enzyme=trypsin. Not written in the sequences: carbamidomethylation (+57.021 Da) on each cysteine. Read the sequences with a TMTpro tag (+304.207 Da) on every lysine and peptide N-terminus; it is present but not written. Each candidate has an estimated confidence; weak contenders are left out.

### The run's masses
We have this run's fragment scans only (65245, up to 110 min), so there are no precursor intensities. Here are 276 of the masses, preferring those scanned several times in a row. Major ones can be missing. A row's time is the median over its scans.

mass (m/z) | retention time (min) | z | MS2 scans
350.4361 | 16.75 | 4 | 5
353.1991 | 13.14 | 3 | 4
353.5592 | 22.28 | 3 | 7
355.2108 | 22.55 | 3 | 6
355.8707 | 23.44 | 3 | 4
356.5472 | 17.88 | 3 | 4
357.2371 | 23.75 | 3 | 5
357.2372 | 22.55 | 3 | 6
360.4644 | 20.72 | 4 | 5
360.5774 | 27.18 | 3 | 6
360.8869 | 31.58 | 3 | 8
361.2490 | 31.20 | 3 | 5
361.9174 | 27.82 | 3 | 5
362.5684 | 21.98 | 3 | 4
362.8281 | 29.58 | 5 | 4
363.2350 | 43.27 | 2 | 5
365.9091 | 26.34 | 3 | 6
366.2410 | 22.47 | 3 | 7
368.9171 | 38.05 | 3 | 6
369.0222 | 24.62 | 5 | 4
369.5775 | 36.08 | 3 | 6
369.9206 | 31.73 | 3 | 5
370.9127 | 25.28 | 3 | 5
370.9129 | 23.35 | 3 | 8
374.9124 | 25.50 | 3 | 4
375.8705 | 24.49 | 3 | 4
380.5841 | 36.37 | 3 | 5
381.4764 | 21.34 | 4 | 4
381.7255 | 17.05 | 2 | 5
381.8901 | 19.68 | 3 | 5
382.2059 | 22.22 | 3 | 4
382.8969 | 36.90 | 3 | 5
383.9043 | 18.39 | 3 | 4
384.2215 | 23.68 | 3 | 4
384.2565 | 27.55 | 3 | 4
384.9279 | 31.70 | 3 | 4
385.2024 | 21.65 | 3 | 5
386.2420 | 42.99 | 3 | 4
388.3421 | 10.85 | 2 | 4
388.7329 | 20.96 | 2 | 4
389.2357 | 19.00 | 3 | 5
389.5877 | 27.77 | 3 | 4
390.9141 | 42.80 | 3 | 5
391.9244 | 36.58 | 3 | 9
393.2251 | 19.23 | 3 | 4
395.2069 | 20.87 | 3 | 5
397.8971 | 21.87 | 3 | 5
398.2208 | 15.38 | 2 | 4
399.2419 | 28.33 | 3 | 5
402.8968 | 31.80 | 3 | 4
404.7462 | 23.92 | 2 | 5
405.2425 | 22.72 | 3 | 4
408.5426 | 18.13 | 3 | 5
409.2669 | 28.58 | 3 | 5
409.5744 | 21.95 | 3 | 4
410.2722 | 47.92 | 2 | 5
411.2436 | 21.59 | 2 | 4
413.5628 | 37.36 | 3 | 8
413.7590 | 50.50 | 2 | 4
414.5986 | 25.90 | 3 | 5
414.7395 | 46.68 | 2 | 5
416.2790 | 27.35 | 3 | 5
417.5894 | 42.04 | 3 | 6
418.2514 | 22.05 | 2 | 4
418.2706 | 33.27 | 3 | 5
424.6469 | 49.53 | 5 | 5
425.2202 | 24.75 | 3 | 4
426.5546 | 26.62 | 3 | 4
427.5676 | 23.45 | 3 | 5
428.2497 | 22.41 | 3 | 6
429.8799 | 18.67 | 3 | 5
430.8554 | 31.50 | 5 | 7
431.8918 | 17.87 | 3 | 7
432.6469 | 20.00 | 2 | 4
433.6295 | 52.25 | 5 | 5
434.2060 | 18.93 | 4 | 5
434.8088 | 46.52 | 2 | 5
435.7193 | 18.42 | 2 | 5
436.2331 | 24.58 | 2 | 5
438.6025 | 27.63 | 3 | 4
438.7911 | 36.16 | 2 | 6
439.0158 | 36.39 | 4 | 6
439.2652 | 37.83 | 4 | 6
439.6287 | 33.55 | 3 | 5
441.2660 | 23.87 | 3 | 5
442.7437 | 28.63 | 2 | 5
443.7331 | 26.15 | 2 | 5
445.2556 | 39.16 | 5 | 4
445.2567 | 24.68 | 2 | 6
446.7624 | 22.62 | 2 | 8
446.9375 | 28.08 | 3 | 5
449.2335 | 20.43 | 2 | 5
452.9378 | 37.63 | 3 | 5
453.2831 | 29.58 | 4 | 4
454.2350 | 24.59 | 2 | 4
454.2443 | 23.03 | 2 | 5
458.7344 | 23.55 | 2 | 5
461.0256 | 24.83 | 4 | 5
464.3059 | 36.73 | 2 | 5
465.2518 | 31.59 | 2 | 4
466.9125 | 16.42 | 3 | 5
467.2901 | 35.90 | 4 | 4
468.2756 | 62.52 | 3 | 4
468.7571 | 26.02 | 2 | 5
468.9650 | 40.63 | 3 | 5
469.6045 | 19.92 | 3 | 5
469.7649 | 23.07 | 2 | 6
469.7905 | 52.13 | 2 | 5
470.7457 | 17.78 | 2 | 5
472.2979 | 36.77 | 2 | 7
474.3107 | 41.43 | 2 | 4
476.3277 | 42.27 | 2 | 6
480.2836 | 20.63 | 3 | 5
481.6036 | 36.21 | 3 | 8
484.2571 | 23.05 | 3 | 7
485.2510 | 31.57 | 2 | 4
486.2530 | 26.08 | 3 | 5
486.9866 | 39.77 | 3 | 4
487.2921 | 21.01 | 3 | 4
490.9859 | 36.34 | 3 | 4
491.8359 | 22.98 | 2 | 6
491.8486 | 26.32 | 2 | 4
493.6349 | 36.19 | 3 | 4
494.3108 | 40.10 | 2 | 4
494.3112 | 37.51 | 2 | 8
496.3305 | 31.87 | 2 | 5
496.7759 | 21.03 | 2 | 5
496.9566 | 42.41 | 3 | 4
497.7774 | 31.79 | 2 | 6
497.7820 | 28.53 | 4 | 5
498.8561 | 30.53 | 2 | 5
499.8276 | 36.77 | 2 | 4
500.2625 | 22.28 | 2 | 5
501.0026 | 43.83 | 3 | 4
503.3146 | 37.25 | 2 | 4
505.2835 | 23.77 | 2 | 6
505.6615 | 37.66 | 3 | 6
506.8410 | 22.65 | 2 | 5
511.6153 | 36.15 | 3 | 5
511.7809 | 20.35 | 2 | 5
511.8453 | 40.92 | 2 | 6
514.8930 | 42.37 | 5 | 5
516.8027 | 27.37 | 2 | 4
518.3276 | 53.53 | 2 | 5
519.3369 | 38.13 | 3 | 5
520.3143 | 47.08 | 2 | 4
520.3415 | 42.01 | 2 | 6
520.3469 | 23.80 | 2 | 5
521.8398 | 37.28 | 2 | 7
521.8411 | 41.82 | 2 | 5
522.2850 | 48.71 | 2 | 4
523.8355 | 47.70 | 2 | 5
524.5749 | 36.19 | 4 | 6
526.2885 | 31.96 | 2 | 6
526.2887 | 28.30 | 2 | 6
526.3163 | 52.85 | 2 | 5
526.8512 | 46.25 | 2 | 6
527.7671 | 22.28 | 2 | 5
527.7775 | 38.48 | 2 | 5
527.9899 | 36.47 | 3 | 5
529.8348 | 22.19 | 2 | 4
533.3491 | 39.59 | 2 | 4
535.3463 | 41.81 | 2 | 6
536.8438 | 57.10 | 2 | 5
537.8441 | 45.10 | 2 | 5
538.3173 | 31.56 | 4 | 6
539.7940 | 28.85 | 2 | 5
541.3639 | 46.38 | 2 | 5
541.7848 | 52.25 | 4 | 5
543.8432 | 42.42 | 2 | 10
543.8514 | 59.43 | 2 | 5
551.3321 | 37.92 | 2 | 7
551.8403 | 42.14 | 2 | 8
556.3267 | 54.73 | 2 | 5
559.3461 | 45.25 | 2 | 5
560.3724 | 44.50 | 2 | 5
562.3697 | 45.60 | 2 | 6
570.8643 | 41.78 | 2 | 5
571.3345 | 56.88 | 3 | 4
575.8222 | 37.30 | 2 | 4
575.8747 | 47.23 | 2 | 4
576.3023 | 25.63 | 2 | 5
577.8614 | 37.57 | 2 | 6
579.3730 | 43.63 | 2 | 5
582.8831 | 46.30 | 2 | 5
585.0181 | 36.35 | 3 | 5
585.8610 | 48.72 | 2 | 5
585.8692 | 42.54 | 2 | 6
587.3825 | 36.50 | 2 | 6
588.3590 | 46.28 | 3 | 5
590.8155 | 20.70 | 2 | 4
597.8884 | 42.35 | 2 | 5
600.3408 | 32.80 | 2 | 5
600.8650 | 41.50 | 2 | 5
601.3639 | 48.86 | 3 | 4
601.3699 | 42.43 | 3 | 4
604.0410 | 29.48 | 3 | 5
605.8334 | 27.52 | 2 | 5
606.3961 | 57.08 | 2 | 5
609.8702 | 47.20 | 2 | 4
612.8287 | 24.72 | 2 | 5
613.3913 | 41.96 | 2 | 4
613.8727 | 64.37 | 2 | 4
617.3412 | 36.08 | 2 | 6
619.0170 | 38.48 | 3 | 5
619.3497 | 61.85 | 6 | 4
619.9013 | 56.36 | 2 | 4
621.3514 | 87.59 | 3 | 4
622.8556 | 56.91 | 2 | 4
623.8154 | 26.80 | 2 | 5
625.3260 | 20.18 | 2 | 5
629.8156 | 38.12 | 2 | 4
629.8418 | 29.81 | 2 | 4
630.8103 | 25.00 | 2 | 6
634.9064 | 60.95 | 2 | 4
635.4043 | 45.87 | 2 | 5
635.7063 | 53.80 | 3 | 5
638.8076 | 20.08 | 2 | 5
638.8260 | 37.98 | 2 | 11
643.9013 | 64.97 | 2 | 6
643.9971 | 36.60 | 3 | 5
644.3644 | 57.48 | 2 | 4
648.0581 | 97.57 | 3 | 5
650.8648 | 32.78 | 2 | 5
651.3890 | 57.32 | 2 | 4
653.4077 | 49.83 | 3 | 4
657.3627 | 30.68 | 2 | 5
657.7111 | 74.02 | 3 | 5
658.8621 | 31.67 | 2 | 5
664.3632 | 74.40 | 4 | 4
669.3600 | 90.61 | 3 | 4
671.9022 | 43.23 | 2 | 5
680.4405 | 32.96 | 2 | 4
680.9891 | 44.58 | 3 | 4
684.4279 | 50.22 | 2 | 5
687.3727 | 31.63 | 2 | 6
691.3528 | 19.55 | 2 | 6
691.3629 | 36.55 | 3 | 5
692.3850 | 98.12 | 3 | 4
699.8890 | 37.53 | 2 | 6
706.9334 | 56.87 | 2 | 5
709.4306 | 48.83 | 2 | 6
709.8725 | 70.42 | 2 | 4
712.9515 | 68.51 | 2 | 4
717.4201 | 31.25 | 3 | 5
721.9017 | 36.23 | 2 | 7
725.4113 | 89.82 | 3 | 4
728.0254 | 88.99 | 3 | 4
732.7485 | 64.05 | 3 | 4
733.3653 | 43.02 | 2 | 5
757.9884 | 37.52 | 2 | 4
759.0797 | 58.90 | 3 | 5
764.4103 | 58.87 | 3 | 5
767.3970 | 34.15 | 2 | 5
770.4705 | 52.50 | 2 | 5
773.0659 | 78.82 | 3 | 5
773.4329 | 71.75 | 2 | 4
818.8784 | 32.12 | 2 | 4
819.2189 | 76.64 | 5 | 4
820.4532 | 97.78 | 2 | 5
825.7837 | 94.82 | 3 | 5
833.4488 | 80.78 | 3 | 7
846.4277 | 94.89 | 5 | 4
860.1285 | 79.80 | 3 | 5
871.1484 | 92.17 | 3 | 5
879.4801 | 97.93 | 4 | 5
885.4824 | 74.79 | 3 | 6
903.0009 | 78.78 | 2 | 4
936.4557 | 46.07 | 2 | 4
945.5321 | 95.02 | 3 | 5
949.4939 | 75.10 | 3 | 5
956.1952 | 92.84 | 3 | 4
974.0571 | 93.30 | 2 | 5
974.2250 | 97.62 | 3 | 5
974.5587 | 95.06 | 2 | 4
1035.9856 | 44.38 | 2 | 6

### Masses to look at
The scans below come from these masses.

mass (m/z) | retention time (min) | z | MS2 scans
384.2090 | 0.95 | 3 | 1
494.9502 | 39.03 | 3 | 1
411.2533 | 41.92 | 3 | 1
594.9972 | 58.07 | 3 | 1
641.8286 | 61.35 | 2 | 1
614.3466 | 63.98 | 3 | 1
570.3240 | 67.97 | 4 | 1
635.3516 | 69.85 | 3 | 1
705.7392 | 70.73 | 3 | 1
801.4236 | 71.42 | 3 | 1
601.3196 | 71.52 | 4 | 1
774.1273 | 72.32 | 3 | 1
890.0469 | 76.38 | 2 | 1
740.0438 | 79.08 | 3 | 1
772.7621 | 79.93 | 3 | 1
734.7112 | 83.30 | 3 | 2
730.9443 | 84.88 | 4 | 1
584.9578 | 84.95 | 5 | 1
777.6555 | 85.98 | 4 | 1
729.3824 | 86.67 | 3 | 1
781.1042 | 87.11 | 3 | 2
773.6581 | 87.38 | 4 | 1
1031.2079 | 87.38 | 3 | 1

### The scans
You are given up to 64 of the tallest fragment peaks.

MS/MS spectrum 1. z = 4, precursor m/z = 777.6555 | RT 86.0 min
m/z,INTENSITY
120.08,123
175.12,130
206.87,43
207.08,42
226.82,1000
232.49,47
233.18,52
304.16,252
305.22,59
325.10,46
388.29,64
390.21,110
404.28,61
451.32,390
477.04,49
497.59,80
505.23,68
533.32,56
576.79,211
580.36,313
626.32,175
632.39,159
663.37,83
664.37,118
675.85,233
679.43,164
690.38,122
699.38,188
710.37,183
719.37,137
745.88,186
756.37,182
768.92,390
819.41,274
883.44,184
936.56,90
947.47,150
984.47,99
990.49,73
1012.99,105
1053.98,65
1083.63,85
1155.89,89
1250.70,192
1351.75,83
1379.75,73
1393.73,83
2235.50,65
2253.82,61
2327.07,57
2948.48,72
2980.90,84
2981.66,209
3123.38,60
Rank 1: AM(ox)TYHLDVVSAEQQMFSGLVEK [0.99]
Fragment matches: 451.32 is y1; 580.36 is y2; 819.41 is b12 2+; 675.85 is b9 2+; 576.79 is b7 2+; 745.88 is b11-H2O 2+; 883.44 is b13 2+; 710.37 is b10-H2O 2+; 626.32 is b8 2+; 679.43 is y3; 947.47 is b14 2+; 719.37 is b10 2+; 120.08 is imm(F); 1012.99 is b15 2+; 936.56 is y6; 1083.63 is y7; 305.22 is intact tag

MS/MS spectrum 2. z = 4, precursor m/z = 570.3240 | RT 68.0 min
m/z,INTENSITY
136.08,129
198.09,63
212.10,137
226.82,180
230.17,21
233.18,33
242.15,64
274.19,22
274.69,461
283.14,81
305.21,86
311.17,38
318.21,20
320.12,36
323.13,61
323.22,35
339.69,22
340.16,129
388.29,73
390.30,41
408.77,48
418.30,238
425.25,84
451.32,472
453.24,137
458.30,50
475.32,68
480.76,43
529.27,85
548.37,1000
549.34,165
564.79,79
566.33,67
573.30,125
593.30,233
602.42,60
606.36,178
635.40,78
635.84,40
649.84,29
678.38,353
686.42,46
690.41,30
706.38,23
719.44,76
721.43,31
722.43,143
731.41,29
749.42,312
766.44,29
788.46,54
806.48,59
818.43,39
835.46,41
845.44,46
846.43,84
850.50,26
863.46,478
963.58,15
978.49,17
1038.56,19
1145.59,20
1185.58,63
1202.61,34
Rank 1: LMEANPNAGIIQSSPK [0.99]
Fragment matches: 548.37 is y2; 863.46 is b5; 451.32 is y1; 274.69 is y2 2+; 678.38 is b3; 749.42 is b4; 418.30 is b1; 549.34 is b2; 722.43 is y4; 212.10 is internal NP; 453.24 is internal PNAGI; 340.16 is internal PNAG; 305.21 is intact tag; 846.43 is b5-NH3; 283.14 is internal ANP; 635.40 is y3; 566.33 is internal PNAGII; 242.15 is internal IQ; 1185.58 is b9-NH3; 845.44 is b5-H2O; 835.46 is a5; 390.30 is a1; 1202.61 is b9; 721.43 is a4; 731.41 is b4-H2O; 850.50 is y5; 318.21 is y3 2+; 1145.59 is b8; 963.58 is y6

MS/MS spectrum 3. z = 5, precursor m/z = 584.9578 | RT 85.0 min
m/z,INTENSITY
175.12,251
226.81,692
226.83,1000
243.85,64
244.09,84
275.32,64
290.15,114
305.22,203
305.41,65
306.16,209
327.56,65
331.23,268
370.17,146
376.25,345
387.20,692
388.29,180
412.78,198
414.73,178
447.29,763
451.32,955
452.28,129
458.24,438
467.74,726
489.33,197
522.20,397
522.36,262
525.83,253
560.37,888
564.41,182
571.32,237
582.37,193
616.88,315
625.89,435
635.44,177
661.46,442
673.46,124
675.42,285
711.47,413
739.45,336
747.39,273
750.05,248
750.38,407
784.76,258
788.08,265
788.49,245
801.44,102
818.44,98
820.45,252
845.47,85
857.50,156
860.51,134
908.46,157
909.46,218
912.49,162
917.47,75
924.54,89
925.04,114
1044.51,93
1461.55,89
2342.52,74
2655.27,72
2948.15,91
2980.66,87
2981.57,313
Rank 1: SKPELSVQLEQLGELPIK [0.99]
Fragment matches: 451.32 is y1; 661.46 is y3; 625.89 is b6 2+; 739.45 is b8 2+; 616.88 is b6-H2O 2+; 675.42 is b7 2+; 331.23 is y3 2+; 525.83 is b4 2+; 305.22 is intact tag; 412.78 is b2 2+; 582.37 is b5 2+; 564.41 is y2; 860.51 is b10 2+; 925.04 is b11 2+ isotope; 924.54 is b11 2+

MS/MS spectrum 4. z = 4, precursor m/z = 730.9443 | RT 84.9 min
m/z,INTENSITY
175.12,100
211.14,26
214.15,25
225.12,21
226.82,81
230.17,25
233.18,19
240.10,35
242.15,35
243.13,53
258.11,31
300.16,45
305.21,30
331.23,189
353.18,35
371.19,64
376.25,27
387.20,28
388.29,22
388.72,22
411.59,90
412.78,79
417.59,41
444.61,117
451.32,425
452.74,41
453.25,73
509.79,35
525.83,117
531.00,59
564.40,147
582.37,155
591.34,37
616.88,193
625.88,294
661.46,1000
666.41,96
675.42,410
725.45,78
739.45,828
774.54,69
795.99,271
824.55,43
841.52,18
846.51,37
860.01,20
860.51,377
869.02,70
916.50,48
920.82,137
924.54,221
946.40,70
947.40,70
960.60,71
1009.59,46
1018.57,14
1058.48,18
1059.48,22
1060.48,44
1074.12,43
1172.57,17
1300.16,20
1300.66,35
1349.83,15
The same neutral mass as scan 3, in a different charge state and at about the same time. Recurring here: scan 3's b7 2+, b8 2+, b10 2+, b11 2+, y1, y2, y3 and y3 2+.
Rank 1: SKPELSVQLEQLGELPIK [0.99]
Fragment matches: 661.46 is y3; 739.45 is b8 2+; 451.32 is y1; 675.42 is b7 2+; 860.51 is b10 2+; 625.88 is b6 2+; 795.99 is b9 2+; 924.54 is b11 2+; 616.88 is b6-H2O 2+; 331.23 is y3 2+; 582.37 is b5 2+; 564.40 is y2; 525.83 is b4 2+; 666.41 is b7-H2O 2+; 412.78 is b2 2+; 960.60 is y6; 774.54 is y4; 371.19 is internal QLE; 243.13 is internal EL; 1009.59 is b13 2+; 300.16 is internal LGE; 824.55 is b2; 1074.12 is b14 2+; 240.10 is internal EQ-H2O; 353.18 is internal QLE-H2O; 242.15 is internal QL; 258.11 is internal EQ; 305.21 is intact tag; 211.14 is internal LP; 214.15 is internal QL-CO; 225.12 is internal EL-H2O; 1349.83 is b7

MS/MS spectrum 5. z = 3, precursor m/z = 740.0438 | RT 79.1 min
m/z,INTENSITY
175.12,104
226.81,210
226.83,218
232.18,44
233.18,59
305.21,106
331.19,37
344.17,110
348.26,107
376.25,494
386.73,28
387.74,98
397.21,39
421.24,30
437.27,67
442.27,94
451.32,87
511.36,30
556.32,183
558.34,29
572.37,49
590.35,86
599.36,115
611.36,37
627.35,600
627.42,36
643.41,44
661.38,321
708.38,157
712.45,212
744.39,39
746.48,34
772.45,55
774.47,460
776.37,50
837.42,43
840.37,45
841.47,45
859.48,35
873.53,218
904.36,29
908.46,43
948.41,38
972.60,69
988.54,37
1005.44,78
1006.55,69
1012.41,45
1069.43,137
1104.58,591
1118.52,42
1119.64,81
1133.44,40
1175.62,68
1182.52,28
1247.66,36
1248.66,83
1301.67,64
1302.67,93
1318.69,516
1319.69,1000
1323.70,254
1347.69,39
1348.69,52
Rank 1: GIDALVVIGGDGSYM(ox)GAM(ox)R [0.90]
Fragment matches: 774.47 is b5; 661.38 is b4; 873.53 is b6; 1069.43 is y11-CH4SO; 305.21 is intact tag; 175.12 is y1; 590.35 is b3; 972.60 is b7; 840.37 is y8-CH4SO; 1012.41 is y10-CH4SO; 1133.44 is y11; 746.48 is a5; 904.36 is y8; 1182.52 is y12-CH4SO
Probable second peptide in the scan: APVAESFIWR [z=2] - 572.37 is b3; 643.41 is b4; 708.38 is y5; 772.45 is b5; 837.42 is y6; 859.48 is b6; 908.46 is y7; 1006.55 is b7; 1104.58 is y9; 1119.64 is b8

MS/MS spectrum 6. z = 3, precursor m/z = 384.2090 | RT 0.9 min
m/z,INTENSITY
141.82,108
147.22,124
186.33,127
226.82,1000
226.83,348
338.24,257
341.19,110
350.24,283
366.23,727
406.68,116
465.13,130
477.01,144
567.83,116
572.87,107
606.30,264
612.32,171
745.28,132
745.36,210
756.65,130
Rank 1: unidentified

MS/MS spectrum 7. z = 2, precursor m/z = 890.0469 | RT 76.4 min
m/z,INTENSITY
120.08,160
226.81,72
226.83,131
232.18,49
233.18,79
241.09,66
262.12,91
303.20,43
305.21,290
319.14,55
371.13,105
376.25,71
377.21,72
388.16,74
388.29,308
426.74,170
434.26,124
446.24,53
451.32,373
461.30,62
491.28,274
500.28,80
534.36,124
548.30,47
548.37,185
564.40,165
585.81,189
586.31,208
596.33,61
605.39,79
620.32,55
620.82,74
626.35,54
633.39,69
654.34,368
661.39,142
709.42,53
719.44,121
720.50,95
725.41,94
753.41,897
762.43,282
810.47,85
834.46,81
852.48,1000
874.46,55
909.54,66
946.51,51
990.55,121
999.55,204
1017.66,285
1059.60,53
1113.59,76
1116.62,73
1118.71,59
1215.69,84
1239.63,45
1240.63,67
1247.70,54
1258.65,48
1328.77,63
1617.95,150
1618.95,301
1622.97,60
Rank 1: EGGLTPSLGVLK [0.99]
Fragment matches: 451.32 is y1; 305.21 is intact tag; 1017.66 is y7; 762.43 is b5; 491.28 is b2; 564.40 is y2; 661.39 is b4; 434.26 is b1; 1215.69 is b10; 1116.62 is b9; 633.39 is a4; 1328.77 is b11; 1118.71 is y8; 1059.60 is b8; 946.51 is b7; 548.30 is b3

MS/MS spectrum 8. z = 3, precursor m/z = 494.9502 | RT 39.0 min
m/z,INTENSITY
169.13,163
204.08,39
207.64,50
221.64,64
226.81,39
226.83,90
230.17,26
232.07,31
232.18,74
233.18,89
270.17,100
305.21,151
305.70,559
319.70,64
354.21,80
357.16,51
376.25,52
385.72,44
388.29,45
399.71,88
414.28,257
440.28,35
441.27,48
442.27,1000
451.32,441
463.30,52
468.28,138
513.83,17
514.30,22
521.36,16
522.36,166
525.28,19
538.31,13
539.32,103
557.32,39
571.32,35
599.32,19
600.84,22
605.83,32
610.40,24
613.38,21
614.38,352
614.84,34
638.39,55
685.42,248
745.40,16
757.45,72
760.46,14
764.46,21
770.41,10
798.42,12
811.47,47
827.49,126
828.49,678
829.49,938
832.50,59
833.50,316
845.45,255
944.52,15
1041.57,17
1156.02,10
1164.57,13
Rank 1: HPVCAYK [0.99]
Fragment matches: 442.27 is b1; 451.32 is y1; 614.38 is y2; 414.28 is a1; 845.45 is y4; 685.42 is y3; 305.21 is intact tag; 270.17 is b2 2+; 399.71 is b4 2+; 319.70 is b3 2+; 221.64 is b1 2+; 638.39 is b3; 357.16 is internal PVC; 204.08 is internal CA-CO; 232.07 is internal CA; 610.40 is a3; 1041.57 is y6; 944.52 is y5; 798.42 is b4

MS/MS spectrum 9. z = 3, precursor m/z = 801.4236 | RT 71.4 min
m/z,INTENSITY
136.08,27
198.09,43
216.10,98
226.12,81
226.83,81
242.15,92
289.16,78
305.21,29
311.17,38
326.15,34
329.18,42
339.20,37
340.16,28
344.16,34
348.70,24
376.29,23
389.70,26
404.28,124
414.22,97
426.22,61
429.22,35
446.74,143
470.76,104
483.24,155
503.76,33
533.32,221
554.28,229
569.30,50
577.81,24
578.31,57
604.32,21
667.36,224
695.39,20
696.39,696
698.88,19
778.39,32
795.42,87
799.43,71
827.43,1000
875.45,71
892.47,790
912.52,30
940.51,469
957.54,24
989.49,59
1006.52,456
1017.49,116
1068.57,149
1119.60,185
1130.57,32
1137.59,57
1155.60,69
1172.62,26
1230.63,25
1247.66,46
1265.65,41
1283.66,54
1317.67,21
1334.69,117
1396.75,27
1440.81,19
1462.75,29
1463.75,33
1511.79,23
Rank 1: VEYMLQSQINPQLAGHGGR [0.99]
Fragment matches: 827.43 is b4; 892.47 is y9; 696.39 is b3; 940.51 is b5; 1006.52 is y10; 554.28 is y6; 667.36 is y7; 533.32 is b2; 1119.60 is y11; 483.24 is y5; 1068.57 is b6; 446.74 is y9 2+; 404.28 is b1; 1334.69 is y13; 216.10 is internal QS; 242.15 is internal LQ; 795.42 is y8; 226.12 is internal PQ; 289.16 is y3; 799.43 is a4; 875.45 is y9-NH3; 1155.60 is b7; 426.22 is y4; 989.49 is y10-NH3; 1137.59 is b7-H2O; 1283.66 is b8; 1247.66 is y12; 198.09 is internal QS-H2O; 329.18 is internal LQS; 1265.65 is b8-H2O; 311.17 is internal LQS-H2O; 339.20 is internal PQL; 344.16 is internal QSQ; 326.15 is internal QSQ-H2O; 1463.75 is y14 isotope; 503.76 is y10 2+; 778.39 is y8-NH3; 912.52 is a5; 1462.75 is y14; 305.21 is intact tag; 340.16 is internal NPQ; 1396.75 is b9; 136.08 is imm(Y); 389.70 is y8-NH3 2+; 1230.63 is y12-NH3; 376.29 is a1; 1317.67 is y13-NH3; 604.32 is internal PQLAGH

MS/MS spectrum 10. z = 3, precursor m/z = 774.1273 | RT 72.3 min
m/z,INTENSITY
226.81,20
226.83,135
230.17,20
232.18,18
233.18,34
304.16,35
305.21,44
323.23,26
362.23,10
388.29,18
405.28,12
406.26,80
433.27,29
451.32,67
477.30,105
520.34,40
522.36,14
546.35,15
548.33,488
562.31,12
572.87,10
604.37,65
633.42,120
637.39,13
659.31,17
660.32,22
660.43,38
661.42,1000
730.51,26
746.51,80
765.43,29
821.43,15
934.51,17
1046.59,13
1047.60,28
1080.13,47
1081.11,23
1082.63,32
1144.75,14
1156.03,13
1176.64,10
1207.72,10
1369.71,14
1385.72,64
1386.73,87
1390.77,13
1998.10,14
Rank 1: QEASTLIENFKK [0.90]
Fragment matches: 451.32 is y1; 305.21 is intact tag; 433.27 is b1; 1047.60 is b7; 934.51 is b6; 821.43 is b5; 637.39 is y5 2+; 405.28 is a1; 562.31 is b2; 572.87 is y4 2+; 1176.64 is b8

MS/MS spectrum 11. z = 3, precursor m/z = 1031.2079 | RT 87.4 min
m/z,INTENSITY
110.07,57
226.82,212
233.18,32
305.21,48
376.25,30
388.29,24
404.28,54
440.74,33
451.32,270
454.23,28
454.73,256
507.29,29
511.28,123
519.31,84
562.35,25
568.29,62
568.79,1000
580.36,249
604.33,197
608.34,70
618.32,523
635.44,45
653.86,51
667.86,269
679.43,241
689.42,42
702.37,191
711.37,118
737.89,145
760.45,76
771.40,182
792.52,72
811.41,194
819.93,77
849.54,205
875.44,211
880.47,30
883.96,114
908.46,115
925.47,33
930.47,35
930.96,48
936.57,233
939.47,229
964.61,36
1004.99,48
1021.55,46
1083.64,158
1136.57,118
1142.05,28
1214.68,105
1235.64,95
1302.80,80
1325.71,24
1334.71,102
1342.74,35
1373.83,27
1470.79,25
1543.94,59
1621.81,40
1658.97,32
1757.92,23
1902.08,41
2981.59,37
Relative to scan 1, the neutral mass is about 15.99 Da lighter. Recurring here: scan 1's y1, y2, y3, y6 and y7. Moved by the same mass, divided by the ion's charge: scan 1's b7 2+ to 568.79, b8 2+ to 618.32, b9 2+ to 667.86, b10 2+ to 711.37, b12 2+ to 811.41.
Rank 1: AMTYHLDVVSAEQQMFSGLVEK [0.99]
Fragment matches: 568.79 is b7 2+; 618.32 is b8 2+; 451.32 is y1; 667.86 is b9 2+; 454.73 is b5 2+; 580.36 is y2; 679.43 is y3; 936.57 is y6; 939.47 is b14 2+; 875.44 is b13 2+; 849.54 is y5; 811.41 is b12 2+; 702.37 is b10-H2O 2+; 771.40 is b4; 1083.64 is y7; 737.89 is b11-H2O 2+; 511.28 is b6 2+; 1136.57 is b7; 711.37 is b10 2+; 908.46 is b5; 1214.68 is y8; 1334.71 is b9; 1235.64 is b8; 792.52 is y4; 608.34 is b3; 110.07 is imm(H); 305.21 is intact tag; 1004.99 is b15 2+; 930.96 is b14-NH3 2+; 1021.55 is b6; 1621.81 is b12; 1342.74 is y9; 930.47 is b14-H2O 2+; 880.47 is a5; 376.25 is b1; 507.29 is b2; 1142.05 is b18-NH3 2+; 562.35 is y2-H2O; 1470.79 is y10; 1325.71 is y9-NH3; 1757.92 is y13

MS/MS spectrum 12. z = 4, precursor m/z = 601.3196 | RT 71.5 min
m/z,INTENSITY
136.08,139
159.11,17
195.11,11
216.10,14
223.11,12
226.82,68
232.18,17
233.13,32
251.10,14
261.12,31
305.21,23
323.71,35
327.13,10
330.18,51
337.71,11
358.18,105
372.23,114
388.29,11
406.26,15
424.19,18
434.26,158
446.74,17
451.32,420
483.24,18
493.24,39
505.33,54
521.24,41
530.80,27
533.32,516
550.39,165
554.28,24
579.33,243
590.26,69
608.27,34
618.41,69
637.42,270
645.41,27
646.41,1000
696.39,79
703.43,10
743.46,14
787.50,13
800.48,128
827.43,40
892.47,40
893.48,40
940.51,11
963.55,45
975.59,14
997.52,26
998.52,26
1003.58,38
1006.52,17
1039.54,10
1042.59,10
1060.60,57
The same neutral mass as scan 9, at another charge and at about the same time. Shared peaks include scan 9's b3, b4, b5, y5, y6, y9, y9 2+ and y10.
Rank 1: VEYMLQSQINPQLAGHGGR [0.90]
Fragment matches: 533.32 is b2; 136.08 is imm(Y); 696.39 is b3; 505.33 is a2; 827.43 is b4; 893.48 is y9 isotope; 892.47 is y9; 554.28 is y6; 305.21 is intact tag; 483.24 is y5; 446.74 is y9 2+; 1006.52 is y10; 940.51 is b5
Probable second peptide in the scan: EVIPPYYSVK [z=3] - 451.32 is y1; 550.39 is y2; 637.42 is y3; 646.41 is b3; 743.46 is b4; 800.48 is y4; 963.55 is y5; 1003.58 is b6; 1060.60 is y6

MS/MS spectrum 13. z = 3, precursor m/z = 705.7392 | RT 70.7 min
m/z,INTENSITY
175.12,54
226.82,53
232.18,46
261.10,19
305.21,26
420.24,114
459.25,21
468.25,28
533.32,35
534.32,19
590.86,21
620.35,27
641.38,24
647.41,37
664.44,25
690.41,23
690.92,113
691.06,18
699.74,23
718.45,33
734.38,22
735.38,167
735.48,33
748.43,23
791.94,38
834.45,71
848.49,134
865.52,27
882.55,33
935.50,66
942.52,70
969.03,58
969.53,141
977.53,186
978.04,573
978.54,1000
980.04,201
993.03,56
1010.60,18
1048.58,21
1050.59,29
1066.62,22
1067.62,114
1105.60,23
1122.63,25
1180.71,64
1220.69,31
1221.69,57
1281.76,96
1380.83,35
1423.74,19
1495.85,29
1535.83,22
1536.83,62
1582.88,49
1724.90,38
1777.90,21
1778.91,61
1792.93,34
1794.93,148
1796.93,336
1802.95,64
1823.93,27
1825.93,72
Rank 1: DLSDVTLGQFAGKR [0.99]
Fragment matches: 735.38 is b4; 848.49 is y13 2+; 420.24 is b1; 1067.62 is y7; 690.92 is y10 2+; 1281.76 is y9; 834.45 is b5; 935.50 is b6; 1180.71 is y8; 175.12 is y1; 1582.88 is y12; 791.94 is y12 2+; 647.41 is y3-NH3; 533.32 is b2; 1380.83 is y10; 718.45 is y4-NH3; 882.55 is y5; 735.48 is y4; 1050.59 is y7-NH3; 1495.85 is y11; 620.35 is b3; 865.52 is y5-NH3; 305.21 is intact tag; 664.44 is y3; 641.38 is y9 2+; 748.43 is y11 2+; 699.74 is precursor-H2O 3+; 1105.60 is b8; 590.86 is y8 2+; 1048.58 is b7; 534.32 is y7 2+; 1010.60 is y6

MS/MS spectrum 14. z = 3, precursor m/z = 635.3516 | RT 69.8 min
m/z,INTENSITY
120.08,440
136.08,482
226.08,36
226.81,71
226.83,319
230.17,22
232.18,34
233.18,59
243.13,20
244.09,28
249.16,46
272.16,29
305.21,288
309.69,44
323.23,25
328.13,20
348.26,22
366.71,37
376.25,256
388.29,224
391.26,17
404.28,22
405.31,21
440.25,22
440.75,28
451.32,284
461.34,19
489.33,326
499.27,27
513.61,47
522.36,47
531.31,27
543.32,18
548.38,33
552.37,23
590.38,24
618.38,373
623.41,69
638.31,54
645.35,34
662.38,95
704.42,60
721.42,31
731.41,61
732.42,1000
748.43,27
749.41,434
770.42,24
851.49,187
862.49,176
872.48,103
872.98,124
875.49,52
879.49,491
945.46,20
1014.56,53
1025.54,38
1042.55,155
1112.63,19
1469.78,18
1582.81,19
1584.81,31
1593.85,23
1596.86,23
Rank 1: AIENFYISNN(-nh3)K [0.70]
Fragment matches: 732.42 is b4; 879.49 is b5; 136.08 is imm(Y); 120.08 is imm(F); 749.41 is y4; 618.38 is b3; 489.33 is b2; 305.21 is intact tag; 451.32 is y1; 376.25 is b1; 851.49 is a5; 862.49 is y5; 1042.55 is b6; 662.38 is y3; 731.41 is y4-H2O; 704.42 is a4; 1014.56 is a6; 226.08 is internal EN-H2O; 645.35 is y3-NH3; 244.09 is internal EN; 531.31 is y2-NH3; 590.38 is a3; 348.26 is a1; 243.13 is internal IE; 461.34 is a2

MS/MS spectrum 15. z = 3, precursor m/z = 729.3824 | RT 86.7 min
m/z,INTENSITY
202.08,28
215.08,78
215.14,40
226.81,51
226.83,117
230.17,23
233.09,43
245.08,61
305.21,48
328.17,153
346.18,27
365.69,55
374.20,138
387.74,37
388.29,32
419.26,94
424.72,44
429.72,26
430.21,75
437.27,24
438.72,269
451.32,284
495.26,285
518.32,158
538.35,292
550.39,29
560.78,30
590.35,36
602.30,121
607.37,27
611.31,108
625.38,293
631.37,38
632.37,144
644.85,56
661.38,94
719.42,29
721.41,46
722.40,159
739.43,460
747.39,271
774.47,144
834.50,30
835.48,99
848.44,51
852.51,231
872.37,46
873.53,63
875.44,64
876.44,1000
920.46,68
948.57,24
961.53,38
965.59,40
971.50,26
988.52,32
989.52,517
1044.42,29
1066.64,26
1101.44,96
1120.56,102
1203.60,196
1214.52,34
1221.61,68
Relative to scan 5, the neutral mass is about 31.98 Da lighter. Shared peaks include scan 5's b3, b4, b5 and b6. Shifted by that mass: scan 5's y8 to 872.37, y11 to 1101.44.
Rank 1: GIDALVVIGGDGSYMGAMR [0.90]
Fragment matches: 774.47 is b5; 1101.44 is y11; 661.38 is b4; 873.53 is b6; 305.21 is intact tag; 872.37 is y8; 590.35 is b3; 1214.52 is y12; 1044.42 is y10
Probable second peptide in the scan: NVNDELMTLLNSSK [z=3] - 451.32 is y1; 518.32 is b2; 538.35 is y2; 625.38 is y3; 632.37 is b3; 739.43 is y4; 747.39 is b4; 852.51 is y5; 876.44 is b5; 965.59 is y6; 989.52 is b6; 1066.64 is y7; 1120.56 is b7; 1221.61 is b8

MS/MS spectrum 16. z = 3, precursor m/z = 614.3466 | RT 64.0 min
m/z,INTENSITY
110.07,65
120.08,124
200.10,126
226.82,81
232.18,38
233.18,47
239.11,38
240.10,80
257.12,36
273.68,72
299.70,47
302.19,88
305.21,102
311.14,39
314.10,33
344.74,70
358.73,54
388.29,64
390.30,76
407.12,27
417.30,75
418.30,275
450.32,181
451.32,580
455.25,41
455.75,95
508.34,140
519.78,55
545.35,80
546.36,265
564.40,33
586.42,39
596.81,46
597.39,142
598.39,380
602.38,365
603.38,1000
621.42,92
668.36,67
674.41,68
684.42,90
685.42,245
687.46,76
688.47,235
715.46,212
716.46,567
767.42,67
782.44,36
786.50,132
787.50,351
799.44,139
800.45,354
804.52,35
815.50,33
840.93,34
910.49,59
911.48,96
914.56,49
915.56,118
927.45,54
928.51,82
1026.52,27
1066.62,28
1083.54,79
Rank 1: FSEVCVGHLGK [0.99]
Fragment matches: 451.32 is y1; 508.34 is y2; 120.08 is imm(F); 305.21 is intact tag; 621.42 is y3; 1083.54 is b7; 767.42 is b4; 668.36 is b3; 110.07 is imm(H); 927.45 is b5; 815.50 is y5; 1026.52 is b6

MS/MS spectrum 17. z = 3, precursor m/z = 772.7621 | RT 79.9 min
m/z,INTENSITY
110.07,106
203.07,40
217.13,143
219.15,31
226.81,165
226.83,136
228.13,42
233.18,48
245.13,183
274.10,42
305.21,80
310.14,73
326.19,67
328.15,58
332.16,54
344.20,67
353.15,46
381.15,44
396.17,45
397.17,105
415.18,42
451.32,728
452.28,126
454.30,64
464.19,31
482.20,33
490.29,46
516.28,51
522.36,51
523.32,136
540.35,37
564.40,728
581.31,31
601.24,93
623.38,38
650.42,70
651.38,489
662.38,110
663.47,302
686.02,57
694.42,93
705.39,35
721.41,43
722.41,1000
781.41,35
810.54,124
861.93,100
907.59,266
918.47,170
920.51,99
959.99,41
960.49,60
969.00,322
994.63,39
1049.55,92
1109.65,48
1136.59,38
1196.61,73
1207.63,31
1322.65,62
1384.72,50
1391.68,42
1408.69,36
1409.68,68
Rank 1: FAQAPTESADSPFVLK [0.99]
Fragment matches: 722.41 is b4; 451.32 is y1; 564.40 is y2; 651.38 is b3; 663.47 is y3; 907.59 is y5; 245.13 is internal PF; 217.13 is internal PF-CO; 523.32 is b2; 452.28 is b1; 810.54 is y4; 920.51 is b6; 694.42 is a4; 601.24 is internal PTESAD; 1049.55 is b7; 305.21 is intact tag; 310.14 is internal PTE-H2O; 1409.68 is b11; 344.20 is internal PFV; 454.30 is y5 2+; 1322.65 is b10; 328.15 is internal PTE; 332.16 is internal SPF; 1109.65 is y7; 1391.68 is b11-H2O; 415.18 is internal PTES; 274.10 is internal SAD; 203.07 is internal DS; 994.63 is y6; 1136.59 is b8; 623.38 is a3; 705.39 is b4-NH3; 1207.63 is b9

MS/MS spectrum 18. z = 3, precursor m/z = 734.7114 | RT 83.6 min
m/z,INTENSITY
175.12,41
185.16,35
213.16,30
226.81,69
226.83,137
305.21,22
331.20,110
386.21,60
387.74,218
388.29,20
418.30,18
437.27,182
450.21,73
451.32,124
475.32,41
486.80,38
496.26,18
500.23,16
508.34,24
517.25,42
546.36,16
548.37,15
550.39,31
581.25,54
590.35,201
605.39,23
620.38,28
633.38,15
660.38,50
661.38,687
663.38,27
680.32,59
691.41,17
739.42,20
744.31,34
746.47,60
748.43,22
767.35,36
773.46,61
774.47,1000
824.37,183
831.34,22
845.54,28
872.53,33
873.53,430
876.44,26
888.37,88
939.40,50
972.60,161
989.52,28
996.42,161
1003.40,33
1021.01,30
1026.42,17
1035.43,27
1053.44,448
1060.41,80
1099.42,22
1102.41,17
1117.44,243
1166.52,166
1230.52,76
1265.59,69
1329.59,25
Against scan 5, this peptide measures about 16.00 Da lighter. Recurring here: that scan's b3, b4, b5, b6, b7 and y1. Moved by the same mass: that scan's y8 to 888.37, y11 to 1117.44.
Rank 1: GIDALVVIGGDGSYMGAM(ox)R [0.95]
Fragment matches: 774.47 is b5; 661.38 is b4; 1053.44 is y11-CH4SO; 873.53 is b6; 1117.44 is y11; 590.35 is b3; 824.37 is y8-CH4SO; 1166.52 is y12-CH4SO; 996.42 is y10-CH4SO; 972.60 is b7; 888.37 is y8; 1060.41 is y10; 1230.52 is y12; 450.21 is y4; 1265.59 is y13-CH4SO; 746.47 is a5; 386.21 is y4-CH4SO; 680.32 is y6-CH4SO; 581.25 is y5; 939.40 is y9-CH4SO; 517.25 is y5-CH4SO; 475.32 is b2; 175.12 is y1; 767.35 is y7-CH4SO; 185.16 is internal LV-CO; 744.31 is y6; 1003.40 is y9; 213.16 is internal LV; 845.54 is a6; 1329.59 is y13; 305.21 is intact tag; 1099.42 is y11-H2O; 831.34 is y7; 633.38 is a4

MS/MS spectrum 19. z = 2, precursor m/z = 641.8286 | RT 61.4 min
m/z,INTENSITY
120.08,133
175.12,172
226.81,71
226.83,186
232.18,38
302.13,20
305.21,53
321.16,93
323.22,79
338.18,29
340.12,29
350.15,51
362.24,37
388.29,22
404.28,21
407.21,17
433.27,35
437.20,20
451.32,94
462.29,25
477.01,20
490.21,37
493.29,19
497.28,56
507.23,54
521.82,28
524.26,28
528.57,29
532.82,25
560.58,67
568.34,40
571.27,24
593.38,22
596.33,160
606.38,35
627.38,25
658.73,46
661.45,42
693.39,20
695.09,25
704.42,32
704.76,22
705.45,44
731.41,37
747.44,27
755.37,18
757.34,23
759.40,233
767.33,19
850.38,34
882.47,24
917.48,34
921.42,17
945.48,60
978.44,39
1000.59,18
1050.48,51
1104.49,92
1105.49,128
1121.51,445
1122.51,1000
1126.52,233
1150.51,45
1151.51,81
Rank 1: GAYYWYR [0.99]
Fragment matches: 759.40 is b4; 175.12 is y1; 596.33 is b3; 321.16 is y2-NH3; 945.48 is b5; 507.23 is y3-NH3; 305.21 is intact tag; 568.34 is a3; 731.41 is a4; 362.24 is b1; 433.27 is b2; 850.38 is y5; 917.48 is a5; 338.18 is y2; 524.26 is y3; 921.42 is y6

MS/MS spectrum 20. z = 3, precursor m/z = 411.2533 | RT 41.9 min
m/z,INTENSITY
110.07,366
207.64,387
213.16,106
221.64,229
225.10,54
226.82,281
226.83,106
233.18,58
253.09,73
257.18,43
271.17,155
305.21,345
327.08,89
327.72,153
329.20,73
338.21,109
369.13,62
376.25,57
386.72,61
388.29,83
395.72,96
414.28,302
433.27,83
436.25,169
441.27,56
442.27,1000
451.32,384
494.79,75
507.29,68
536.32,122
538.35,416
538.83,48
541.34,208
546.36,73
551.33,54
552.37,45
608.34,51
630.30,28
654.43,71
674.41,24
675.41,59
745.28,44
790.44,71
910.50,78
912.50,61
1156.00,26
Rank 1: unidentified

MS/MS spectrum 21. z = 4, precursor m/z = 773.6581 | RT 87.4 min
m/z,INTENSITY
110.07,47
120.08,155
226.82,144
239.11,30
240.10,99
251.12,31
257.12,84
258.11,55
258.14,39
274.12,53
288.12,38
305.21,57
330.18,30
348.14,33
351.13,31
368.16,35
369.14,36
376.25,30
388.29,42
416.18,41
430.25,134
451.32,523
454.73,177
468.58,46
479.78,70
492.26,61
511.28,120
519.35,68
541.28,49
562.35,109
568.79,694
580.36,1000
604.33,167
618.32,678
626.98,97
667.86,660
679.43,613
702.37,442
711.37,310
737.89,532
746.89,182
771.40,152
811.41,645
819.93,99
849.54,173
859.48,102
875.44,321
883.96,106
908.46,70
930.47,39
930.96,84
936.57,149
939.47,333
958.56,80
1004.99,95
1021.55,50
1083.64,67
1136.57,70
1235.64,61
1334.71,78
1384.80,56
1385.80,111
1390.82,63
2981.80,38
The same neutral mass as scan 11, at another charge and at about the same time. Shared peaks include scan 11's b14 2+, b15 2+, y1, y2, y3, y5, y6 and y7.
Rank 1: AMTYHLDVVSAEQQMFSGLVEK [0.99]
Fragment matches: 580.36 is y2; 568.79 is b7 2+; 618.32 is b8 2+; 667.86 is b9 2+; 811.41 is b12 2+; 679.43 is y3; 737.89 is b11-H2O 2+; 451.32 is y1; 702.37 is b10-H2O 2+; 939.47 is b14 2+; 875.44 is b13 2+; 711.37 is b10 2+; 746.89 is b11 2+; 454.73 is b5 2+; 849.54 is y5; 120.08 is imm(F); 771.40 is b4; 936.57 is y6; 511.28 is b6 2+; 562.35 is y2-H2O; 240.10 is internal EQ-H2O; 1004.99 is b15 2+; 257.12 is internal QQ; 930.96 is b14-NH3 2+; 1334.71 is b9; 1136.57 is b7; 908.46 is b5; 1083.64 is y7; 1235.64 is b8; 305.21 is intact tag; 258.11 is internal EQ; 1021.55 is b6; 110.07 is imm(H); 416.18 is internal SAEQ; 258.14 is internal VSA; 930.47 is b14-H2O 2+; 288.12 is internal SAE; 376.25 is b1

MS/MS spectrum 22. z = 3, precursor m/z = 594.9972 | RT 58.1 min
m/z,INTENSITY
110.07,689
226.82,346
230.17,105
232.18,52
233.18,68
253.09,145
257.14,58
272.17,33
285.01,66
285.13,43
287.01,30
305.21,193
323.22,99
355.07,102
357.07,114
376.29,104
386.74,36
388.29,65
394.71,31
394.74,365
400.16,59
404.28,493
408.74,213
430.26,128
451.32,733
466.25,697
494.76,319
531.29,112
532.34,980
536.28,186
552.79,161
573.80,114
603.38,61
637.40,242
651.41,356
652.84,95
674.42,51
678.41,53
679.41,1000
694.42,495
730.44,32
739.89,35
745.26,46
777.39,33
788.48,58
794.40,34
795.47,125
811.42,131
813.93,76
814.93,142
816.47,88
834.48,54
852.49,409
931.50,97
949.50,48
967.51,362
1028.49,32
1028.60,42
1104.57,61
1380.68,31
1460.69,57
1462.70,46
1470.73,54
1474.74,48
Rank 1: VQFHDGTGWK [0.99]
Fragment matches: 679.41 is b3; 532.34 is b2; 451.32 is y1; 466.25 is b5 2+; 110.07 is imm(H); 694.42 is y3; 404.28 is b1; 852.49 is y5; 967.51 is y6; 651.41 is a3; 494.76 is b6 2+; 637.40 is y2; 408.74 is b4 2+; 305.21 is intact tag; 536.28 is b7-H2O 2+; 552.79 is y7 2+; 253.09 is internal HD; 795.47 is y4; 573.80 is b8 2+; 376.29 is a1; 931.50 is b5; 816.47 is b4; 1104.57 is y7; 400.16 is internal FHD; 788.48 is a4; 257.14 is internal FH-CO; 834.48 is y5-H2O; 949.50 is y6-H2O; 285.13 is internal FH

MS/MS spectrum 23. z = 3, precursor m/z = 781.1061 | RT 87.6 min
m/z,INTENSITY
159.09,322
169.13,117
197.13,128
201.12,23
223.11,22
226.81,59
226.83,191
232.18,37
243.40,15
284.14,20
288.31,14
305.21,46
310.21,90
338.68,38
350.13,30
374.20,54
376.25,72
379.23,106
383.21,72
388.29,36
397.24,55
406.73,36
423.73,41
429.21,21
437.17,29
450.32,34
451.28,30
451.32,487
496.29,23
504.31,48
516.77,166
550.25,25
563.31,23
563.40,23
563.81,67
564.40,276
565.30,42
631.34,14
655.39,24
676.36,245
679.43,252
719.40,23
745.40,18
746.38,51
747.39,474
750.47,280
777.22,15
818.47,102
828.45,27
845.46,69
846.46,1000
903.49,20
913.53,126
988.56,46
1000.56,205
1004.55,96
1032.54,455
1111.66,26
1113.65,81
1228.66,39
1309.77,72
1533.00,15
Rank 1: AQGDAVWPVLSYADIK [0.99]
Fragment matches: 846.46 is b6; 451.32 is y1; 747.39 is b5; 1032.54 is b7; 159.09 is imm(W); 750.47 is y4; 564.40 is y2; 679.43 is y3; 676.36 is b4; 1000.56 is y6; 197.13 is internal PV; 913.53 is y5; 169.13 is internal PV-CO; 818.47 is a6; 1004.55 is a7; 310.21 is internal PVL; 1113.65 is y7; 1309.77 is y9; 383.21 is internal VWP; 376.25 is b1; 397.24 is internal PVLS; 504.31 is b2; 305.21 is intact tag; 1228.66 is b9; 350.13 is internal YAD; 437.17 is internal SYAD; 828.45 is b6-H2O; 655.39 is y9 2+; 719.40 is a5; 496.29 is internal WPVL; 201.12 is internal LS; 284.14 is internal WP; 631.34 is internal PVLSYA

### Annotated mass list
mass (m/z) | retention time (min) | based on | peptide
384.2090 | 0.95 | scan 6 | unlabelled
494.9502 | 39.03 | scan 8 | HPVCAYK
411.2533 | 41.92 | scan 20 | unlabelled
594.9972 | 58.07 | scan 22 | VQFHDGTGWK
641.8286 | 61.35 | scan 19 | GAYYWYR
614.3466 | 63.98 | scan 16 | FSEVCVGHLGK
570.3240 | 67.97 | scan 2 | LMEANPNAGIIQSSPK
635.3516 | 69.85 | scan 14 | AIENFYISNN(-nh3)K (uncertain)
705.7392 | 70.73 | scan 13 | DLSDVTLGQFAGKR
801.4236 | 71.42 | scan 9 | VEYMLQSQINPQLAGHGGR
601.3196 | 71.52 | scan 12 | VEYMLQSQINPQLAGHGGR
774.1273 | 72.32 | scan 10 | QEASTLIENFKK
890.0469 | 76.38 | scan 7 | EGGLTPSLGVLK
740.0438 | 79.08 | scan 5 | GIDALVVIGGDGSYM(ox)GAM(ox)R
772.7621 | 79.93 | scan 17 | FAQAPTESADSPFVLK
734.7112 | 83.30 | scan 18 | GIDALVVIGGDGSYMGAM(ox)R
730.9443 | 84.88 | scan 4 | SKPELSVQLEQLGELPIK
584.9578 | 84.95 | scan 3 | SKPELSVQLEQLGELPIK
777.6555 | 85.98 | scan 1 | AM(ox)TYHLDVVSAEQQMFSGLVEK
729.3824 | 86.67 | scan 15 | GIDALVVIGGDGSYMGAMR
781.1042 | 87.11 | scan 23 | AQGDAVWPVLSYADIK
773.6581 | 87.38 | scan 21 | AMTYHLDVVSAEQQMFSGLVEK
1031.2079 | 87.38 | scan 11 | AMTYHLDVVSAEQQMFSGLVEK